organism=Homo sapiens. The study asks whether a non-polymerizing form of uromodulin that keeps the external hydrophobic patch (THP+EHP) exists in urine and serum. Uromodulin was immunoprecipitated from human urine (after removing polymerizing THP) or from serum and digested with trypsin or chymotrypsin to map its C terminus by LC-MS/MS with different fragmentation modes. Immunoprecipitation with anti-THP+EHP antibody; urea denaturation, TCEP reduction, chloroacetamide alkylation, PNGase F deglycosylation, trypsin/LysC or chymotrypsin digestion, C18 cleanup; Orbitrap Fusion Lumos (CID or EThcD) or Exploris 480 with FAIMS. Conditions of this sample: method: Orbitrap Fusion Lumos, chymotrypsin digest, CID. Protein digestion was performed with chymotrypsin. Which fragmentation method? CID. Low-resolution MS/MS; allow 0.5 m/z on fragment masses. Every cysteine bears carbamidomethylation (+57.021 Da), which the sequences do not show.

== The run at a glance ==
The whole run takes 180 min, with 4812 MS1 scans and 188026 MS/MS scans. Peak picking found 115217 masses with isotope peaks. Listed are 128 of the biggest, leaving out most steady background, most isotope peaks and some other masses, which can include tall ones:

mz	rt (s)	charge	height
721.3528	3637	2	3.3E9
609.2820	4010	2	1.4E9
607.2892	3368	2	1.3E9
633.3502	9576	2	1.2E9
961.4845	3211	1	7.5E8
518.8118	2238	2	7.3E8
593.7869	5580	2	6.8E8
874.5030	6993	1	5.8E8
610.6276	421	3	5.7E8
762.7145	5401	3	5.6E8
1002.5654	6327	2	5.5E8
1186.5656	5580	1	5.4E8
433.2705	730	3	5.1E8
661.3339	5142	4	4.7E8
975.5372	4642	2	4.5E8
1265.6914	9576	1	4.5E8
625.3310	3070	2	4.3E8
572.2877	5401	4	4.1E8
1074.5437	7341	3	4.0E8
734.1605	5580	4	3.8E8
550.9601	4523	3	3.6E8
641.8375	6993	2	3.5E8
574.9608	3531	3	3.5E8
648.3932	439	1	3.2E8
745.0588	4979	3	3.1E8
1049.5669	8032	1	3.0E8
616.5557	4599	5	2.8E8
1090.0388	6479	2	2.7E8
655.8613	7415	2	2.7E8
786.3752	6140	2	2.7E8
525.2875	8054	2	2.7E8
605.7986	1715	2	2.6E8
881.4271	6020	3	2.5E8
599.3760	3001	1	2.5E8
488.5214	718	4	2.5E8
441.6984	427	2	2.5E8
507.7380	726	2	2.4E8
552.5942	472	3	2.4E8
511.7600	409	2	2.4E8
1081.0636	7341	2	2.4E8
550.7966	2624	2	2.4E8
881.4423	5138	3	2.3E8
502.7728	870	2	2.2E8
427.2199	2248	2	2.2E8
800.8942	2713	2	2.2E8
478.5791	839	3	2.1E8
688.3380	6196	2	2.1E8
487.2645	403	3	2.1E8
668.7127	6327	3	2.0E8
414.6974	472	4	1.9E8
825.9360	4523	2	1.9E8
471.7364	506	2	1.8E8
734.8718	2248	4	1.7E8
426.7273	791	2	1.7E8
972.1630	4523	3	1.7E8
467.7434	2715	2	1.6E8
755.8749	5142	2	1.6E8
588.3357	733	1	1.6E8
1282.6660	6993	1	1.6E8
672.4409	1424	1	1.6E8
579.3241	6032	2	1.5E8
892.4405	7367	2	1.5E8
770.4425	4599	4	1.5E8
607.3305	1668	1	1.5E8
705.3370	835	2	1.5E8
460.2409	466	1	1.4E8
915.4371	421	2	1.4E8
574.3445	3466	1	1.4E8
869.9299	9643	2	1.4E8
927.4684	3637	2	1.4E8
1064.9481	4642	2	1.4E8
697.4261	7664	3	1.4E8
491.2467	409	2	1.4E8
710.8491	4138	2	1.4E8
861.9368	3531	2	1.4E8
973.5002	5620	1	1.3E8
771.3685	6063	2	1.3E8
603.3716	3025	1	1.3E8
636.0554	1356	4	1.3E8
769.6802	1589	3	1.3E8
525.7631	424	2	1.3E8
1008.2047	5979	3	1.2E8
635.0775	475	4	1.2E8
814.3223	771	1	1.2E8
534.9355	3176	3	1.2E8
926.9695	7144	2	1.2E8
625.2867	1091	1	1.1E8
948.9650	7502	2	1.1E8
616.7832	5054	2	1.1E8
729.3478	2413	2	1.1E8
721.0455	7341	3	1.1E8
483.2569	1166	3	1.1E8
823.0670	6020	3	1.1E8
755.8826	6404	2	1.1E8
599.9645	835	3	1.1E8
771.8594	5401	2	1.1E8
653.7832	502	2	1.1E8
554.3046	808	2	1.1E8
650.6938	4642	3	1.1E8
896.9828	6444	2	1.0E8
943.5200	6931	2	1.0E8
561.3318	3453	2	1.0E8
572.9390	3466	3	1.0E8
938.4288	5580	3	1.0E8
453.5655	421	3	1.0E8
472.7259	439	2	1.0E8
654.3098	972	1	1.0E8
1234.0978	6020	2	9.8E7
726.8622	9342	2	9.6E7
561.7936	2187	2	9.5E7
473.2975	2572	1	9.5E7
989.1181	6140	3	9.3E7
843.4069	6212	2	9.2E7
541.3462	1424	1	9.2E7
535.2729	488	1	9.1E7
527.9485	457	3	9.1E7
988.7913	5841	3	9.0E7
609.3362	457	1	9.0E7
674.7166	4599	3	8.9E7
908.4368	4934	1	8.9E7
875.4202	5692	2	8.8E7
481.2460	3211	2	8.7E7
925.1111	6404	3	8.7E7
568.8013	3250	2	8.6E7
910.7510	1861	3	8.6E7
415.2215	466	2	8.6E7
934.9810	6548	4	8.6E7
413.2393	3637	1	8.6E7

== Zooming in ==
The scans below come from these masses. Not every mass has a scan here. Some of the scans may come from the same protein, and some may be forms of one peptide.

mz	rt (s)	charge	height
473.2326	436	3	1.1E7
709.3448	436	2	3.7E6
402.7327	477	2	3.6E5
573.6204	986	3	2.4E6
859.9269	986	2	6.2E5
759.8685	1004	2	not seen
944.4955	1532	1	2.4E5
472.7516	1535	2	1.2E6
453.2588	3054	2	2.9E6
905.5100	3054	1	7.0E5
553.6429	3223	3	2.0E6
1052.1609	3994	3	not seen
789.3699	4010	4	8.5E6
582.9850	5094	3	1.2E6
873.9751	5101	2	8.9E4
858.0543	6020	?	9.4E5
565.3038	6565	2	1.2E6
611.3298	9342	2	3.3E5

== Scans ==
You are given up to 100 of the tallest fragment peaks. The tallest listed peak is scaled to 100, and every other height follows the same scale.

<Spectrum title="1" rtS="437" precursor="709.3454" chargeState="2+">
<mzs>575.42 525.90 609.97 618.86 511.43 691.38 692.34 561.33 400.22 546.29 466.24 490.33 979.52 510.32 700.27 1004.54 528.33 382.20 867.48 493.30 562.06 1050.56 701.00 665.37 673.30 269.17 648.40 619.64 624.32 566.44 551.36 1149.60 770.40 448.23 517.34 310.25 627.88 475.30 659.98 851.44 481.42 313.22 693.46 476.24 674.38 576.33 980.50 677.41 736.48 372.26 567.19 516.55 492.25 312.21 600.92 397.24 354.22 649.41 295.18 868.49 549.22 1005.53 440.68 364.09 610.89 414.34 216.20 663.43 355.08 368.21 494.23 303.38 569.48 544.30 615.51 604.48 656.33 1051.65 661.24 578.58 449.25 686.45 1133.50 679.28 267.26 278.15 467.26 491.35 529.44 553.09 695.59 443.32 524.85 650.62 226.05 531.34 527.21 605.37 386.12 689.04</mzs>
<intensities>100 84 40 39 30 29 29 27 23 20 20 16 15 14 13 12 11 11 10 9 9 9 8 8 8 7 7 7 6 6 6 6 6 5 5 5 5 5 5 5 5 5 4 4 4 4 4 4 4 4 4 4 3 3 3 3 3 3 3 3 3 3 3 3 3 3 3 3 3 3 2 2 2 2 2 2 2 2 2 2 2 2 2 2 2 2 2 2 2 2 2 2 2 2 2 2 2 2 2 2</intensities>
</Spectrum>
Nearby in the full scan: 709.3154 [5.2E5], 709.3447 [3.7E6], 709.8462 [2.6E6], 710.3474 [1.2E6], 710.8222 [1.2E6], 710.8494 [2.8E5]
Assigned peaks: {"269.17": "y2 +SY", "368.21": "y3 +V", "867.48": "y8", "1004.54": "y9 +H", "1133.50": "y10 +E", "414.34": "b4", "551.36": "b5 +H", "851.44": "b8 +RGS", "979.52": "b9 +Q", "490.33": "b9++", "1050.56": "b10 +A", "525.90": "b10++", "1149.60": "b11 +V", "575.42": "b11++", "618.86": "b12++ +S", "267.26": "b3-H2O", "397.24": "b4-NH3", "609.97": "b12-H2O++", "700.27": "precursor-H2O++", "868.49": "y8 isotope", "980.50": "b9 isotope", "1005.53": "y9 isotope", "1051.65": "b10 isotope"}
Top candidate: VANEHRGSQAVSY
Certainty: 99%

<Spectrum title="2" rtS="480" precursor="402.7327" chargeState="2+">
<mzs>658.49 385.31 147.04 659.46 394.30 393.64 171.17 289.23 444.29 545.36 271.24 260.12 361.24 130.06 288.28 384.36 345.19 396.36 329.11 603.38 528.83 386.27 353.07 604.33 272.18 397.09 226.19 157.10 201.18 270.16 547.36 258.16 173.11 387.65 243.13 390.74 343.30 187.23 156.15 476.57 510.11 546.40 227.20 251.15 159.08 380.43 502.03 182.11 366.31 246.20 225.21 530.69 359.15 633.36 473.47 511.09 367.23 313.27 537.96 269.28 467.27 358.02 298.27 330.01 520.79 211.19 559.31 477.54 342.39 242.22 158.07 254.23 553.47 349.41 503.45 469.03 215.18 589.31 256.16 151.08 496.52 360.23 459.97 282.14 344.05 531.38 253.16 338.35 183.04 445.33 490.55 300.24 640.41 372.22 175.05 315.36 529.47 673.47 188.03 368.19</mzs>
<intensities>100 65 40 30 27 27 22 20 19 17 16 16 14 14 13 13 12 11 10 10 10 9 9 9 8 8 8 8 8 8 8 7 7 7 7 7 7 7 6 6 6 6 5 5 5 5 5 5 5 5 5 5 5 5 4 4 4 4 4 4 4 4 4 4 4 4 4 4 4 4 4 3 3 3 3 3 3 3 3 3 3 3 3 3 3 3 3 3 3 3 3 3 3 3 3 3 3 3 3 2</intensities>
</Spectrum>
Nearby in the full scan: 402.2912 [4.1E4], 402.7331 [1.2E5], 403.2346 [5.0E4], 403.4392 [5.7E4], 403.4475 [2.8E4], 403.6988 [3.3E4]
Assigned peaks: {"147.04": "y1 +Q", "260.12": "y2 +L", "361.24": "y3 +T", "547.36": "y5 +SV", "258.16": "b2 +TR", "345.19": "b3 +S", "444.29": "b4 +V", "545.36": "b5 +T", "658.49": "b6 +L", "130.06": "y1-NH3", "242.22": "y2-H2O", "640.41": "b6-H2O", "393.64": "precursor-H2O++", "445.33": "b4 isotope", "546.40": "b5 isotope", "659.46": "b6 isotope"}
Top candidate: TRSVTLQ
Certainty: 99%

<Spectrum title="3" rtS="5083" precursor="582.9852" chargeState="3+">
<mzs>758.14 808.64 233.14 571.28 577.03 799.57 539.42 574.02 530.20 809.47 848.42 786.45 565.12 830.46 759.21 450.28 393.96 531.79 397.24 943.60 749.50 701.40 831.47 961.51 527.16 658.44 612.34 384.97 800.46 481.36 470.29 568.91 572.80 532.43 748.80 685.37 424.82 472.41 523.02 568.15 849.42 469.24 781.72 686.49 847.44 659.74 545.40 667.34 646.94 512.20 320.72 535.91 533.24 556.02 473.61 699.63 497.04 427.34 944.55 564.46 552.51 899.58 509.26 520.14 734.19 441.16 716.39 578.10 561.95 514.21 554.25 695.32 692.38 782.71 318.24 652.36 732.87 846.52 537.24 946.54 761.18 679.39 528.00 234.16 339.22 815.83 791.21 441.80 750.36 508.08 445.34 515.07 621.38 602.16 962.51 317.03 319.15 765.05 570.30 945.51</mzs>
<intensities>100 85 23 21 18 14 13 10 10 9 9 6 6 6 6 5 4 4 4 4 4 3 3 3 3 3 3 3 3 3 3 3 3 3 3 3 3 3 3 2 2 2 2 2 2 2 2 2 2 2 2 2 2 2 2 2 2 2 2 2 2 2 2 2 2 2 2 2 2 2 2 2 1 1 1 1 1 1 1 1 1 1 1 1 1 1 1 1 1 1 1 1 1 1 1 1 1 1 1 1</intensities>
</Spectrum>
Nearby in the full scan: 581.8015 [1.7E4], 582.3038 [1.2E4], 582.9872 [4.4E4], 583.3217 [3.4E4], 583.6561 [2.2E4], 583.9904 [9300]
Assigned peaks: {"233.14": "y2 +TL", "685.37": "y6", "848.42": "y7 +Y", "424.82": "y7++", "961.51": "y8 +I", "481.36": "y8++", "658.44": "b6", "786.45": "b7 +Q", "450.28": "b8++ +I", "531.79": "b9++ +Y", "701.40": "b12++ +N(deam)HS", "758.14": "b13++ +L", "808.64": "b14++ +T", "539.42": "b14+++", "667.34": "y6-H2O", "799.57": "b14-H2O++", "577.03": "precursor-H2O+++", "849.42": "y7 isotope", "962.51": "y8 isotope"}
Top candidate: TRSVTLQIYN(deam)HSLTL
Certainty: 85%

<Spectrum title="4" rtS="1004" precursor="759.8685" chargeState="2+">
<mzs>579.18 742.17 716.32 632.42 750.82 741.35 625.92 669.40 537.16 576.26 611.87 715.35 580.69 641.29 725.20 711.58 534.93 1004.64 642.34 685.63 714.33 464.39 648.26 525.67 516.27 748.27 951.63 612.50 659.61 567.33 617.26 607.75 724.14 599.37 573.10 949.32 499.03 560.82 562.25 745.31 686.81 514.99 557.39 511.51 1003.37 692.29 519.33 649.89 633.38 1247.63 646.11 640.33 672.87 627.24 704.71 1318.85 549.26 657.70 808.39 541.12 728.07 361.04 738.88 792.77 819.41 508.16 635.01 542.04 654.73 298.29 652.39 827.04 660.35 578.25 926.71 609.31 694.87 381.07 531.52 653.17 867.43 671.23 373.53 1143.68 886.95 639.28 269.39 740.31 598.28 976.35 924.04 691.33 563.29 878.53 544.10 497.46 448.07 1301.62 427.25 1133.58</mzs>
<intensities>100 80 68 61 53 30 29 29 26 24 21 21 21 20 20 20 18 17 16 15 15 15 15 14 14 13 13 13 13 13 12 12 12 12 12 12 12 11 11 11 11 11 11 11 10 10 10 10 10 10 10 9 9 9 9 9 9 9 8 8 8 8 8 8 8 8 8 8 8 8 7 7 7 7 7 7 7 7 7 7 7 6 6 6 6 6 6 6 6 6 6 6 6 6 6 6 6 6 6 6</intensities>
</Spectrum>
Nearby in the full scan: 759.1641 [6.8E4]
Relative to scan 1, this peptide measures about 101.05 Da heavier. The peaks in common include that scan's y8 and y9. Shifted by that mass: that scan's b5 to 652.39 (b6 here).
Assigned peaks: {"567.33": "y5", "867.43": "y8 +RGS", "1004.64": "y9 +H", "1247.63": "y11 +NE", "652.39": "b6", "808.39": "b7 +R", "549.26": "y5-H2O", "1301.62": "y12-NH3", "750.82": "precursor-H2O++"}
Top candidate: TVANEHRGSQAVSY
Certainty: 99%

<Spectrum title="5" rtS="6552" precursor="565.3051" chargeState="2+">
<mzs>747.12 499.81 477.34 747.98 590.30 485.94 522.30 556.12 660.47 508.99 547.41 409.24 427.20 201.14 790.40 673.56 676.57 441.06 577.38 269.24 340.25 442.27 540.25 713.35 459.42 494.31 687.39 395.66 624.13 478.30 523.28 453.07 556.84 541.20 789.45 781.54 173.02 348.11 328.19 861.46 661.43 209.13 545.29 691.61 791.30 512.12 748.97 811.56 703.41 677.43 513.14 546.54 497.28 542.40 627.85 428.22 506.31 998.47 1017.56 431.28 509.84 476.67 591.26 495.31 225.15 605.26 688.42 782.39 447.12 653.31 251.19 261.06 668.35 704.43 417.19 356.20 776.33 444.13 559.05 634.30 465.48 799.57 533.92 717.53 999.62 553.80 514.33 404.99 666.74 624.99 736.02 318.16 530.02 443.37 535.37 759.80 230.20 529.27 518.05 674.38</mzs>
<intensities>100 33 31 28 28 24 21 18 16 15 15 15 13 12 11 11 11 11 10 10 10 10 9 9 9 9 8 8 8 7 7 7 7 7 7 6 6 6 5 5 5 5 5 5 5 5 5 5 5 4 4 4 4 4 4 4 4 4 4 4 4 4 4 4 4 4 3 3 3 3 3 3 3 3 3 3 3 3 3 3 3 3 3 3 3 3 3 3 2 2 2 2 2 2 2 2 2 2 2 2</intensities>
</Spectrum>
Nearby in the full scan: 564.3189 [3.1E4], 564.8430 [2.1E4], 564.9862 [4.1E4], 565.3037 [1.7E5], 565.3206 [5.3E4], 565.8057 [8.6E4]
Assigned peaks: {"269.24": "y2 +HL", "477.34": "y4 +HA", "590.30": "y5 +L", "703.41": "y6 +L", "225.15": "b2 +(pyro)-QL", "427.20": "b4 +DS", "540.25": "b5 +L", "653.31": "b6 +L", "861.46": "b8 +HA", "998.47": "b9 +H", "499.81": "b9++", "251.19": "y2-H2O", "409.24": "b4-H2O", "522.30": "b5-H2O", "340.25": "y3 or b3", "395.66": "y7++ or b7++", "790.40": "y7 or b7", "556.12": "precursor-H2O++", "428.22": "b4 isotope", "478.30": "y4 isotope", "591.26": "y5 isotope", "999.62": "b9 isotope"}
Top candidate: (pyro)-QLDSLLHAHL
Certainty: 99%

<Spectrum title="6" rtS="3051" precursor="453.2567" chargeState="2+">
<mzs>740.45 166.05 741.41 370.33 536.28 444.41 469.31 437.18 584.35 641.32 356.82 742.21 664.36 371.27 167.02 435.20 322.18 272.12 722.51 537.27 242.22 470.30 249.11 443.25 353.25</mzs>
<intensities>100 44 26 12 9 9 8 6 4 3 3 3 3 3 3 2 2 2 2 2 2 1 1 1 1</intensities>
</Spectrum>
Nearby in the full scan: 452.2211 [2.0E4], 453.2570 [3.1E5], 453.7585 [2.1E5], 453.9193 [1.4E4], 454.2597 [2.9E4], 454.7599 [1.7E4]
Assigned peaks: {"166.05": "y1 +F", "322.18": "y3 +GV", "437.18": "y4 +D", "536.28": "y5 +V", "664.36": "y6 +Q", "242.22": "b2 +KL", "370.33": "b3 +Q", "469.31": "b4 +V", "584.35": "b5 +D", "641.32": "b6 +G", "740.45": "b7 +V", "353.25": "b3-NH3", "444.41": "precursor-H2O++", "371.27": "b3 isotope", "470.30": "b4 isotope", "537.27": "y5 isotope", "741.41": "b7 isotope"}
Top candidate: KLQVDGVF
Certainty: 99%

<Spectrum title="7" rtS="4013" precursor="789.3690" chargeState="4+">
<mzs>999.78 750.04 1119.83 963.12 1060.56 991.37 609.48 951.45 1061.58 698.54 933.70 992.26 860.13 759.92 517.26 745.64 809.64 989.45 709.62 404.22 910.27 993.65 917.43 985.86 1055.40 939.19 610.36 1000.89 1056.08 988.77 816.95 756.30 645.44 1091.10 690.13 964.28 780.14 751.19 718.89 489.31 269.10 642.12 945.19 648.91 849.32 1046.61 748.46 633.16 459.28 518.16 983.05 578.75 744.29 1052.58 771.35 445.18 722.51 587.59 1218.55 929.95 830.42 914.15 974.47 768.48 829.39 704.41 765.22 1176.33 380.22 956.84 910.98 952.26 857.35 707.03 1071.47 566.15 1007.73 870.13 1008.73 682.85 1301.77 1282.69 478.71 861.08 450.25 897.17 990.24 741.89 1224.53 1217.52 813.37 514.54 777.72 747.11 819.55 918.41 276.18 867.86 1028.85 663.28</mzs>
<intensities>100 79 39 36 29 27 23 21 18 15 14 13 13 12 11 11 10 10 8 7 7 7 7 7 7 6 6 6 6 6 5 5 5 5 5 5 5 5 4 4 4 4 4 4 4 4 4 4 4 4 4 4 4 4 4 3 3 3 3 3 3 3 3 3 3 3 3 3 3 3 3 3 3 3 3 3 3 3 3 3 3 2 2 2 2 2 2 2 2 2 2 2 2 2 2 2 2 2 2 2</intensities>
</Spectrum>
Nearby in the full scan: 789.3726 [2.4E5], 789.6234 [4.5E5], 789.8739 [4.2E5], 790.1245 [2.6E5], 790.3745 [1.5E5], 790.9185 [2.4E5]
Assigned peaks: {"269.10": "y2 +SY", "759.92": "y14++", "809.64": "y15++ +V", "860.13": "y16++ +T", "933.70": "y17++ +F", "991.37": "y18++ +N(deam)", "1119.83": "y21++ +GAE", "999.78": "y28+++", "917.43": "b9", "974.47": "b10 +G", "963.12": "b28+++", "918.41": "b9 isotope"}
Top candidate: SAPCHGPPLGAEN(deam)FTVTVANEHRGSQAVSY
Certainty: 80%
Lower-ranked matches: SAPCHGPPLGAENFTVTVAN(deam)EHRGSQAVSY (10%)

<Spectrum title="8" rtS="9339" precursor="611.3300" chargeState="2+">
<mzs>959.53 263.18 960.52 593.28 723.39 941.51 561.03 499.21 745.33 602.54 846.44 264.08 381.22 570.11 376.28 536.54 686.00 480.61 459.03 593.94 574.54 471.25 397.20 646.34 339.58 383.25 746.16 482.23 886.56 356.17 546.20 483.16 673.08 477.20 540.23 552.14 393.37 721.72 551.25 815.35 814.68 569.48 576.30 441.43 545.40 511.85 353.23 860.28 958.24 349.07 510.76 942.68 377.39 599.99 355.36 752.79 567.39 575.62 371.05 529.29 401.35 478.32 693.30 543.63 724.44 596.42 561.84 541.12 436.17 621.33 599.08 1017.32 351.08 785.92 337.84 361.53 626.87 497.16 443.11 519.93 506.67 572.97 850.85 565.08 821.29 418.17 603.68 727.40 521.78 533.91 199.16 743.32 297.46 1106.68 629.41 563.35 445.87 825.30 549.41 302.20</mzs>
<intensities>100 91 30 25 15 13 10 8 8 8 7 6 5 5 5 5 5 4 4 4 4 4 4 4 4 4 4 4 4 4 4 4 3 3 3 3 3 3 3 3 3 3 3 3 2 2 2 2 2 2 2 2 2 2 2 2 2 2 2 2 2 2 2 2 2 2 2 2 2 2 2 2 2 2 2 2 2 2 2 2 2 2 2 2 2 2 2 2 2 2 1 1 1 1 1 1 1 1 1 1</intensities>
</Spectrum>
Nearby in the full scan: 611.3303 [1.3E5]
Assigned peaks: {"263.18": "y2 +PF", "376.28": "y3 +L", "477.20": "y4 +T", "576.30": "y5 +V", "723.39": "y6 +F", "499.21": "b5", "646.34": "b6 +F", "745.33": "b7 +V", "846.44": "b8 +T", "959.53": "b9 +L", "383.25": "b4-NH3", "482.23": "b5-NH3", "941.51": "b9-H2O", "471.25": "a5", "724.44": "y6 isotope", "746.16": "b7 isotope", "942.68": "b9-H2O isotope", "960.52": "b9 isotope"}
Top candidate: QVDGVFVTLPF
Certainty: 99%

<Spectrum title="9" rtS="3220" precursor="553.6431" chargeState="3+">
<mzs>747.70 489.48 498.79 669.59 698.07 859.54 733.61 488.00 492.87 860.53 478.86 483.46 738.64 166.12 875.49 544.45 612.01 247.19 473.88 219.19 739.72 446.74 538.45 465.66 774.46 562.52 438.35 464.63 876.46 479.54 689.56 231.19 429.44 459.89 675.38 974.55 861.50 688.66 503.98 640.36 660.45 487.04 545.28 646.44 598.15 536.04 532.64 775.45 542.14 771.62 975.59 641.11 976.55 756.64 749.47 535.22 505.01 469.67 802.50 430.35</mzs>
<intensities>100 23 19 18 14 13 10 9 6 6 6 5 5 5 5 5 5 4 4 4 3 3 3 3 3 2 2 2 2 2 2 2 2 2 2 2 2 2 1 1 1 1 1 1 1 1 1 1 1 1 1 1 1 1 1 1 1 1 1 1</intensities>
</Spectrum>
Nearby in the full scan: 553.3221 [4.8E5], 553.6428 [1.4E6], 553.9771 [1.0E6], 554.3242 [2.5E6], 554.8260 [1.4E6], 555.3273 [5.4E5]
Assigned peaks: {"166.12": "y1 +F", "562.52": "b9++", "612.01": "b10++ +V", "669.59": "b11++ +D", "698.07": "b12++ +G", "747.70": "b13++ +V", "247.19": "y2-H2O", "489.48": "b8-H2O++", "498.79": "b8++ or b13+++"}
Top candidate: SARWPRKLQVDGVF
Certainty: 99%

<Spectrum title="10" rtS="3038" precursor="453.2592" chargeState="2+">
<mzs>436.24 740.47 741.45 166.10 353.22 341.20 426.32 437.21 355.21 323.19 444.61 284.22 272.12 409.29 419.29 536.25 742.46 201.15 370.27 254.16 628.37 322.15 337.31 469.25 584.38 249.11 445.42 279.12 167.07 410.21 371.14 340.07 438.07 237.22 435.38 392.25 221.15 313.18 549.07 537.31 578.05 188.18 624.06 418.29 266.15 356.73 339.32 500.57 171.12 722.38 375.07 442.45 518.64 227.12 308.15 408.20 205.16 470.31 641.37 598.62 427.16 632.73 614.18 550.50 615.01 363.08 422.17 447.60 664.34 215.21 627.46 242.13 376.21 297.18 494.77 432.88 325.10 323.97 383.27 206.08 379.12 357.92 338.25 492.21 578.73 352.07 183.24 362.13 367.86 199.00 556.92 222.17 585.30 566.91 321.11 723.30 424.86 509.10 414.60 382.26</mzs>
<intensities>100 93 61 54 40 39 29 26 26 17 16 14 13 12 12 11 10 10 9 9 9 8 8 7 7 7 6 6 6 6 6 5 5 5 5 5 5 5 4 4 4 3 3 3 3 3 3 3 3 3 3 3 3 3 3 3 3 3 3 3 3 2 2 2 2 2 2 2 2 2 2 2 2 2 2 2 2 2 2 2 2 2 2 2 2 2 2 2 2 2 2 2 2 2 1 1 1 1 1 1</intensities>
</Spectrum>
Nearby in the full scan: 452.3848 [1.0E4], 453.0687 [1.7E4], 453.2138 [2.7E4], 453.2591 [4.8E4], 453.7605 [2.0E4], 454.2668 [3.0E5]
The same precursor as scan 6 and at about the same time. Recurring here: scan 6's b5, b6, b7, y1, y3, y4, y5 and y6.
Assigned peaks: {"166.10": "y1 +F", "322.15": "y3 +GV", "437.21": "y4 +D", "536.25": "y5 +V", "664.34": "y6 +Q", "242.13": "b2 +KL", "370.27": "b3 +Q", "469.25": "b4 +V", "584.38": "b5 +D", "641.37": "b6 +G", "740.47": "b7 +V", "419.29": "y4-H2O", "353.22": "b3-NH3", "438.07": "y4 isotope", "470.31": "b4 isotope", "537.31": "y5 isotope", "585.30": "b5 isotope"}
Top candidate: KLQVDGVF
Certainty: 99%

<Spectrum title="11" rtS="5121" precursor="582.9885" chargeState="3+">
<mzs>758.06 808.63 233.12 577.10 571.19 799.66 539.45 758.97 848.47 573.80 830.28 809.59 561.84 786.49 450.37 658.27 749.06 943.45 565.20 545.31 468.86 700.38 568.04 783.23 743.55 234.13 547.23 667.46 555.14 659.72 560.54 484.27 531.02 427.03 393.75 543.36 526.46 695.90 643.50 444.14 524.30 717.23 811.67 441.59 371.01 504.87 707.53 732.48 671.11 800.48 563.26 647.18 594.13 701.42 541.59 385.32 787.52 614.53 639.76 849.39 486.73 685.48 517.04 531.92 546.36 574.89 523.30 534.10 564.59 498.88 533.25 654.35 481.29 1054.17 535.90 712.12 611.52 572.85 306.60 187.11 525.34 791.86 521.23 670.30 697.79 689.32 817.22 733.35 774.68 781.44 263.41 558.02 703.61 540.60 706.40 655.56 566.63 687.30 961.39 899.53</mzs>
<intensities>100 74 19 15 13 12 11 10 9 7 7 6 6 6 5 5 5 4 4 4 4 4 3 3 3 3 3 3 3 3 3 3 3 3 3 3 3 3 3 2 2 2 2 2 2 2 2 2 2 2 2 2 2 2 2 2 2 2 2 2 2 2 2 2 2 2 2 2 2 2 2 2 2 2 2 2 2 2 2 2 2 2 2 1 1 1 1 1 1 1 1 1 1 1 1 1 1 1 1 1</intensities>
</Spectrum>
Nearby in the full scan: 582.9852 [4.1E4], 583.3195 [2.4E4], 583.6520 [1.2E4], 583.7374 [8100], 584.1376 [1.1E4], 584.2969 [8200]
Same precursor as scan 3. Shared peaks include that scan's b7, b8++, b13++, b14++, b14+++, y2 and y7.
Assigned peaks: {"233.12": "y2 +TL", "848.47": "y7", "786.49": "b7", "393.75": "b7++", "450.37": "b8++ +I", "758.06": "b13++", "808.63": "b14++ +T", "539.45": "b14+++", "943.45": "y8-H2O", "799.66": "b14-H2O++", "577.10": "precursor-H2O+++", "787.52": "b7 isotope", "849.39": "y7 isotope"}
Top candidate: TRSVTLQIYN(deam)HSLTL
Certainty: 65%

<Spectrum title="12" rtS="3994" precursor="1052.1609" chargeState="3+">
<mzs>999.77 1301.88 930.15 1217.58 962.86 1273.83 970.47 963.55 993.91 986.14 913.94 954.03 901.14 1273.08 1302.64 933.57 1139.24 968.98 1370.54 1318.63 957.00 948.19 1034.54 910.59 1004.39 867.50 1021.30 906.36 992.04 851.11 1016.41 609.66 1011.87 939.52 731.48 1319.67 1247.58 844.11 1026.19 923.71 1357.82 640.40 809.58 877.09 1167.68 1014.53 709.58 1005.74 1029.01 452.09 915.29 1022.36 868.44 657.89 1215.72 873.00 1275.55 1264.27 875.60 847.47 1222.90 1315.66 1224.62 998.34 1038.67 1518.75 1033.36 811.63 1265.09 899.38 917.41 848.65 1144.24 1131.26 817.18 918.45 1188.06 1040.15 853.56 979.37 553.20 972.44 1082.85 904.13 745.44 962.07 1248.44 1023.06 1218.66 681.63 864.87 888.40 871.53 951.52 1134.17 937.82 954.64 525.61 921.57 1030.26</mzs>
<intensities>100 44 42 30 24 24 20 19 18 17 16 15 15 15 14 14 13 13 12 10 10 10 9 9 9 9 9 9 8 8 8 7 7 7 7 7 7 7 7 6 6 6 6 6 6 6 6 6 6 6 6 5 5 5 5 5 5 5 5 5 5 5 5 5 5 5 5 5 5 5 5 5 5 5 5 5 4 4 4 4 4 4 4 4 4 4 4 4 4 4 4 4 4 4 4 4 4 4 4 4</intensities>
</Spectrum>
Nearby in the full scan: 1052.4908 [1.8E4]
Assigned peaks: {"867.50": "y8", "1004.39": "y9 +H", "1247.58": "y11 +NE", "1318.63": "y12 +A", "1518.75": "y14 +TV", "933.57": "y17++ +FTV", "1224.62": "y23++", "1273.08": "y24++ +P", "1301.88": "y25++ +G", "1370.54": "y26++ +H", "913.94": "y26+++", "999.77": "y28+++ +PC", "553.20": "b5", "917.41": "b9", "906.36": "b26+++", "930.15": "b27+++ +A", "962.86": "b28+++ +V", "992.04": "b29+++ +S", "851.11": "y16-H2O++", "899.38": "b9-H2O", "868.44": "y8 isotope", "1248.44": "y11 isotope", "1319.67": "y12 isotope"}
Top candidate: SAPCHGPPLGAEN(deam)FTVTVANEHRGSQAVSY
Certainty: 45%
Lower-ranked matches: SAPCHGPPLGAENFTVTVAN(deam)EHRGSQAVSY (30%); SAPCHGPPLGAENFTVTVANEHRGSQ(deam)AVSY (15%)

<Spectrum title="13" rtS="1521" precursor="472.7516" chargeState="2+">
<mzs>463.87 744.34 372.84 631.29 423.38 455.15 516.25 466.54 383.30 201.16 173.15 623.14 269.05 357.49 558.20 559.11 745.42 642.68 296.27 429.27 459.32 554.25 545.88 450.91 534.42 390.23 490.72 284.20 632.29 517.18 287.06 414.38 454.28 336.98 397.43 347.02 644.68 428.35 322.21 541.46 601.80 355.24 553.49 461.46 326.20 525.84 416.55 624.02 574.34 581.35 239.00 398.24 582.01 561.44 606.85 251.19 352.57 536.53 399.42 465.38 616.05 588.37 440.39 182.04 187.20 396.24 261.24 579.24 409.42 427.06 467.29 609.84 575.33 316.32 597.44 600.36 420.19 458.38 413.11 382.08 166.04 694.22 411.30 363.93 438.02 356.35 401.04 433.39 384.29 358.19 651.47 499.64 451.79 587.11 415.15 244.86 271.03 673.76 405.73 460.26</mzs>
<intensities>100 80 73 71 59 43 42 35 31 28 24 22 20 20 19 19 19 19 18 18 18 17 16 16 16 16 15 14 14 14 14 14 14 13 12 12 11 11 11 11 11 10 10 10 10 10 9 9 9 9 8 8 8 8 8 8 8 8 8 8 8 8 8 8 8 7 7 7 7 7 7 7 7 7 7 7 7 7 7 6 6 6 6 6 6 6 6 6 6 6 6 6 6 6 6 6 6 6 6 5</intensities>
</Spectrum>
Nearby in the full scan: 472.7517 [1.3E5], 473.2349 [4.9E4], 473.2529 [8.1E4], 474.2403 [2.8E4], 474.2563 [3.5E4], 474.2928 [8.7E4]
Assigned peaks: {"166.04": "y1 +F", "322.21": "y2 +R", "459.32": "y3 +H", "516.25": "y4 +G", "631.29": "y5 +D", "744.34": "y6 +L", "372.84": "y6++", "423.38": "y7++ +T", "201.16": "b2 +VT", "429.27": "b4 +LD", "296.27": "b3-H2O", "411.30": "b4-H2O", "173.15": "a2", "463.87": "precursor-H2O++", "460.26": "y3 isotope", "517.18": "y4 isotope", "632.29": "y5 isotope", "745.42": "y6 isotope"}
Top candidate: VTLDGHRF
Certainty: 99%

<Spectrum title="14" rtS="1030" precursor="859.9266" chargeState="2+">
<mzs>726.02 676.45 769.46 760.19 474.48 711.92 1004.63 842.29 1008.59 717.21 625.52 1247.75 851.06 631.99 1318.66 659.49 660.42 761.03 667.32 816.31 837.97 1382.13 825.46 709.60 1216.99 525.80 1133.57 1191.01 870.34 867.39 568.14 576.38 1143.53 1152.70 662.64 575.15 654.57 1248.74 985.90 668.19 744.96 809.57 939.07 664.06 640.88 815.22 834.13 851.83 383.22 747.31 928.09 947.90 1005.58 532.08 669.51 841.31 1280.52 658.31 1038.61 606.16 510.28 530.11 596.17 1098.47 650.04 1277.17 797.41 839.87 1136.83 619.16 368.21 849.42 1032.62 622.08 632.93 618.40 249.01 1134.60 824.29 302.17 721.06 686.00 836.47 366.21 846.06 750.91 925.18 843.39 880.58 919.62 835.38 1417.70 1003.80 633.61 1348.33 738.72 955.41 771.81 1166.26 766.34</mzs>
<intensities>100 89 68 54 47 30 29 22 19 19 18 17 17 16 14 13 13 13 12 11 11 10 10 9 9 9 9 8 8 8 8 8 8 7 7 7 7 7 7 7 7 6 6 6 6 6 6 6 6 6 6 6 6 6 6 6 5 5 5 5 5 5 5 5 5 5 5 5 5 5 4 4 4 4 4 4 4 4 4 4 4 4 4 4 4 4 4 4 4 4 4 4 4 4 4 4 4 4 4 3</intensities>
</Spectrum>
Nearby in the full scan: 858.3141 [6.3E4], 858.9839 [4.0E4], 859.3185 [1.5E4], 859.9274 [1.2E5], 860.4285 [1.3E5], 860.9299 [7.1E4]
Against scan 4, this peptide measures about 200.12 Da heavier. Recurring here: that scan's y8, y9 and y11. Moved by the same mass: scan 4's b7 to 1008.59 (b9 here).
Assigned peaks: {"368.21": "y3 +VSY", "654.57": "y6 +SQA", "867.39": "y8 +RG", "1004.63": "y9 +H", "1133.57": "y10 +E", "1247.75": "y11 +N", "1318.66": "y12 +A", "1417.70": "y13 +V", "709.60": "y13++", "760.19": "y14++ +T", "302.17": "b3 +TVT", "1008.59": "b9", "1152.70": "b11 +GS", "676.45": "b13++ +QA", "726.02": "b14++ +V", "769.46": "b15++ +S", "849.42": "y8-H2O", "383.22": "b4-H2O", "835.38": "b8-NH3", "851.06": "precursor-H2O++", "1005.58": "y9 isotope", "1248.74": "y11 isotope"}
Top candidate: TVTVANEHRGSQAVSY
Certainty: 99%

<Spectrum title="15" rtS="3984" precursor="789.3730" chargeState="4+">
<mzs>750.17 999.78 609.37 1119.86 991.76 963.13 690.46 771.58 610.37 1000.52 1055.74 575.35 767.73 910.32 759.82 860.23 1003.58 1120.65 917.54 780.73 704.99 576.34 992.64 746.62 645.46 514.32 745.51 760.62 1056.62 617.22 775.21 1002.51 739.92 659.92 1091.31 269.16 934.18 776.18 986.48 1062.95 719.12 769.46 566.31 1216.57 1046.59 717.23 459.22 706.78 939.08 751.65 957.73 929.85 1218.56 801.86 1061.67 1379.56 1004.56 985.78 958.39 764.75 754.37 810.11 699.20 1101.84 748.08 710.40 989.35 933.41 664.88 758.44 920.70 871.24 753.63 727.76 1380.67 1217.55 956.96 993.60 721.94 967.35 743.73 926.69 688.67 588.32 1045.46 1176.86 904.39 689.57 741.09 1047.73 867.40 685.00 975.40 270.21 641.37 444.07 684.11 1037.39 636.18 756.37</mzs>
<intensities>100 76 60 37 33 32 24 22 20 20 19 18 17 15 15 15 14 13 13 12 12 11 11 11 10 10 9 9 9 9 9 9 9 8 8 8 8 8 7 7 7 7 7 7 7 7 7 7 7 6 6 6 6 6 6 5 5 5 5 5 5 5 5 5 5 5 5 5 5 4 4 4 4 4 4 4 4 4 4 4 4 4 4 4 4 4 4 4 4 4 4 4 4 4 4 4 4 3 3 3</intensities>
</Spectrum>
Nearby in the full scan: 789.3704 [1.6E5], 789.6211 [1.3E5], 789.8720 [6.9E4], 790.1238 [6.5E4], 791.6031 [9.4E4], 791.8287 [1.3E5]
Assigned peaks: {"269.16": "y2 +SY", "867.40": "y8", "659.92": "y12++", "759.82": "y14++ +TV", "860.23": "y16++ +TV", "933.41": "y17++ +F", "1055.74": "y19++ +EN(deam)", "1091.31": "y20++ +A", "1119.86": "y21++ +G", "999.78": "y28+++", "917.54": "b9", "1045.46": "b11 +GA", "645.46": "b13++ +EN(deam)", "769.46": "b15++ +FT", "963.13": "b28+++", "1002.51": "b20-H2O++", "910.32": "b18-H2O++ or b18-NH3++"}
Top candidate: SAPCHGPPLGAEN(deam)FTVTVANEHRGSQAVSY
Certainty: 80%

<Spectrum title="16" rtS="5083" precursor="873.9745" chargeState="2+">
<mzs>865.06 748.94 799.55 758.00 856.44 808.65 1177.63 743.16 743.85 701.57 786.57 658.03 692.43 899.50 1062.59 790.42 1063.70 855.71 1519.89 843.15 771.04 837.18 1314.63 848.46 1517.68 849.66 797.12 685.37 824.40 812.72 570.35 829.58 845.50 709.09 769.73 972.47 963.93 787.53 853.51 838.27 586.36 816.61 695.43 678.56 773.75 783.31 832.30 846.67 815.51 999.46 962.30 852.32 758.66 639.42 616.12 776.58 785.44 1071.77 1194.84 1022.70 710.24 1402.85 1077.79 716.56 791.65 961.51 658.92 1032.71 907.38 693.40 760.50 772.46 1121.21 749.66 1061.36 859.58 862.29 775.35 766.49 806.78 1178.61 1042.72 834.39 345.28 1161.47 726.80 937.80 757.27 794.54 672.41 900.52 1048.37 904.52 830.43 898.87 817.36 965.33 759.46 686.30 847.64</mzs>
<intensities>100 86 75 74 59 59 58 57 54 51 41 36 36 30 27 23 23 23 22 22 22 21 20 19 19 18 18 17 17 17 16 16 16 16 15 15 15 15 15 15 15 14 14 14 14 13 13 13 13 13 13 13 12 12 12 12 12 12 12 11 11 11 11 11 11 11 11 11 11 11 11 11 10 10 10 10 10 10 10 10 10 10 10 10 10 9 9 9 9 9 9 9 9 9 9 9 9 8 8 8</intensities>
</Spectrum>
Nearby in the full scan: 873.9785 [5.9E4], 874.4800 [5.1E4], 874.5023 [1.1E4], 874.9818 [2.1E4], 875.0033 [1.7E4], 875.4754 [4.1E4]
Same neutral mass as scan 3, at another charge and at about the same time. Recurring here: that scan's b7, b12++, b13++, b14++, y6, y7 and y8.
Assigned peaks: {"570.35": "y5", "685.37": "y6 +N(deam)", "848.46": "y7 +Y", "961.51": "y8 +I", "1402.85": "y12", "345.28": "b3 +TRS", "786.57": "b7", "899.50": "b8 +I", "1062.59": "b9 +Y", "1177.63": "b10 +N(deam)", "1314.63": "b11 +H", "658.03": "b11++", "701.57": "b12++ +S", "758.00": "b13++ +L", "808.65": "b14++ +T", "865.06": "precursor-H2O++", "686.30": "y6 isotope", "787.53": "b7 isotope", "900.52": "b8 isotope", "1178.61": "b10 isotope"}
Top candidate: TRSVTLQIYN(deam)HSLTL
Certainty: 99%

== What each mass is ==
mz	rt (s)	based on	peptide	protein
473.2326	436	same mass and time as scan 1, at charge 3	VANEHRGSQAVSY	FCGBP
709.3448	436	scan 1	VANEHRGSQAVSY	FCGBP
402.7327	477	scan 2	TRSVTLQ	FCGBP
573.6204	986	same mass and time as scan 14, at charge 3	TVTVANEHRGSQAVSY	FCGBP
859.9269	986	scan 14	TVTVANEHRGSQAVSY	FCGBP
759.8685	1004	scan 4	TVANEHRGSQAVSY	FCGBP
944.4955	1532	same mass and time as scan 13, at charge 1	VTLDGHRF	FCGBP
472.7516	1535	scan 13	VTLDGHRF	FCGBP
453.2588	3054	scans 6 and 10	KLQVDGVF	FCGBP
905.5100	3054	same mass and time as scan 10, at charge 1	KLQVDGVF	FCGBP
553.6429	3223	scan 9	SARWPRKLQVDGVF	FCGBP
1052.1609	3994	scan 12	SAPCHGPPLGAEN(deam)FTVTVANEHRGSQAVSY (site uncertain)	FCGBP
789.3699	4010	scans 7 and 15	SAPCHGPPLGAEN(deam)FTVTVANEHRGSQAVSY (site uncertain)	FCGBP
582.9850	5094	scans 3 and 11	TRSVTLQIYN(deam)HSLTL	FCGBP
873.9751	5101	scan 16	TRSVTLQIYN(deam)HSLTL	FCGBP
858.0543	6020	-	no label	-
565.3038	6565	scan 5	(pyro)-QLDSLLHAHL	FCGBP
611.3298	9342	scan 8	QVDGVFVTLPF	FCGBP

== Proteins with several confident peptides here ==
- Scans 1, 2, 3, 4, 5, 6, 7, 8, 9, 10, 12, 13, 14 and 16: 11 peptides of IgGFc-binding protein (FCGBP, Q9Y6R7). These scans cover residues 2081-2088 and 2099-2172 of its 5405 residues. Scans 11 and 15 may belong here too.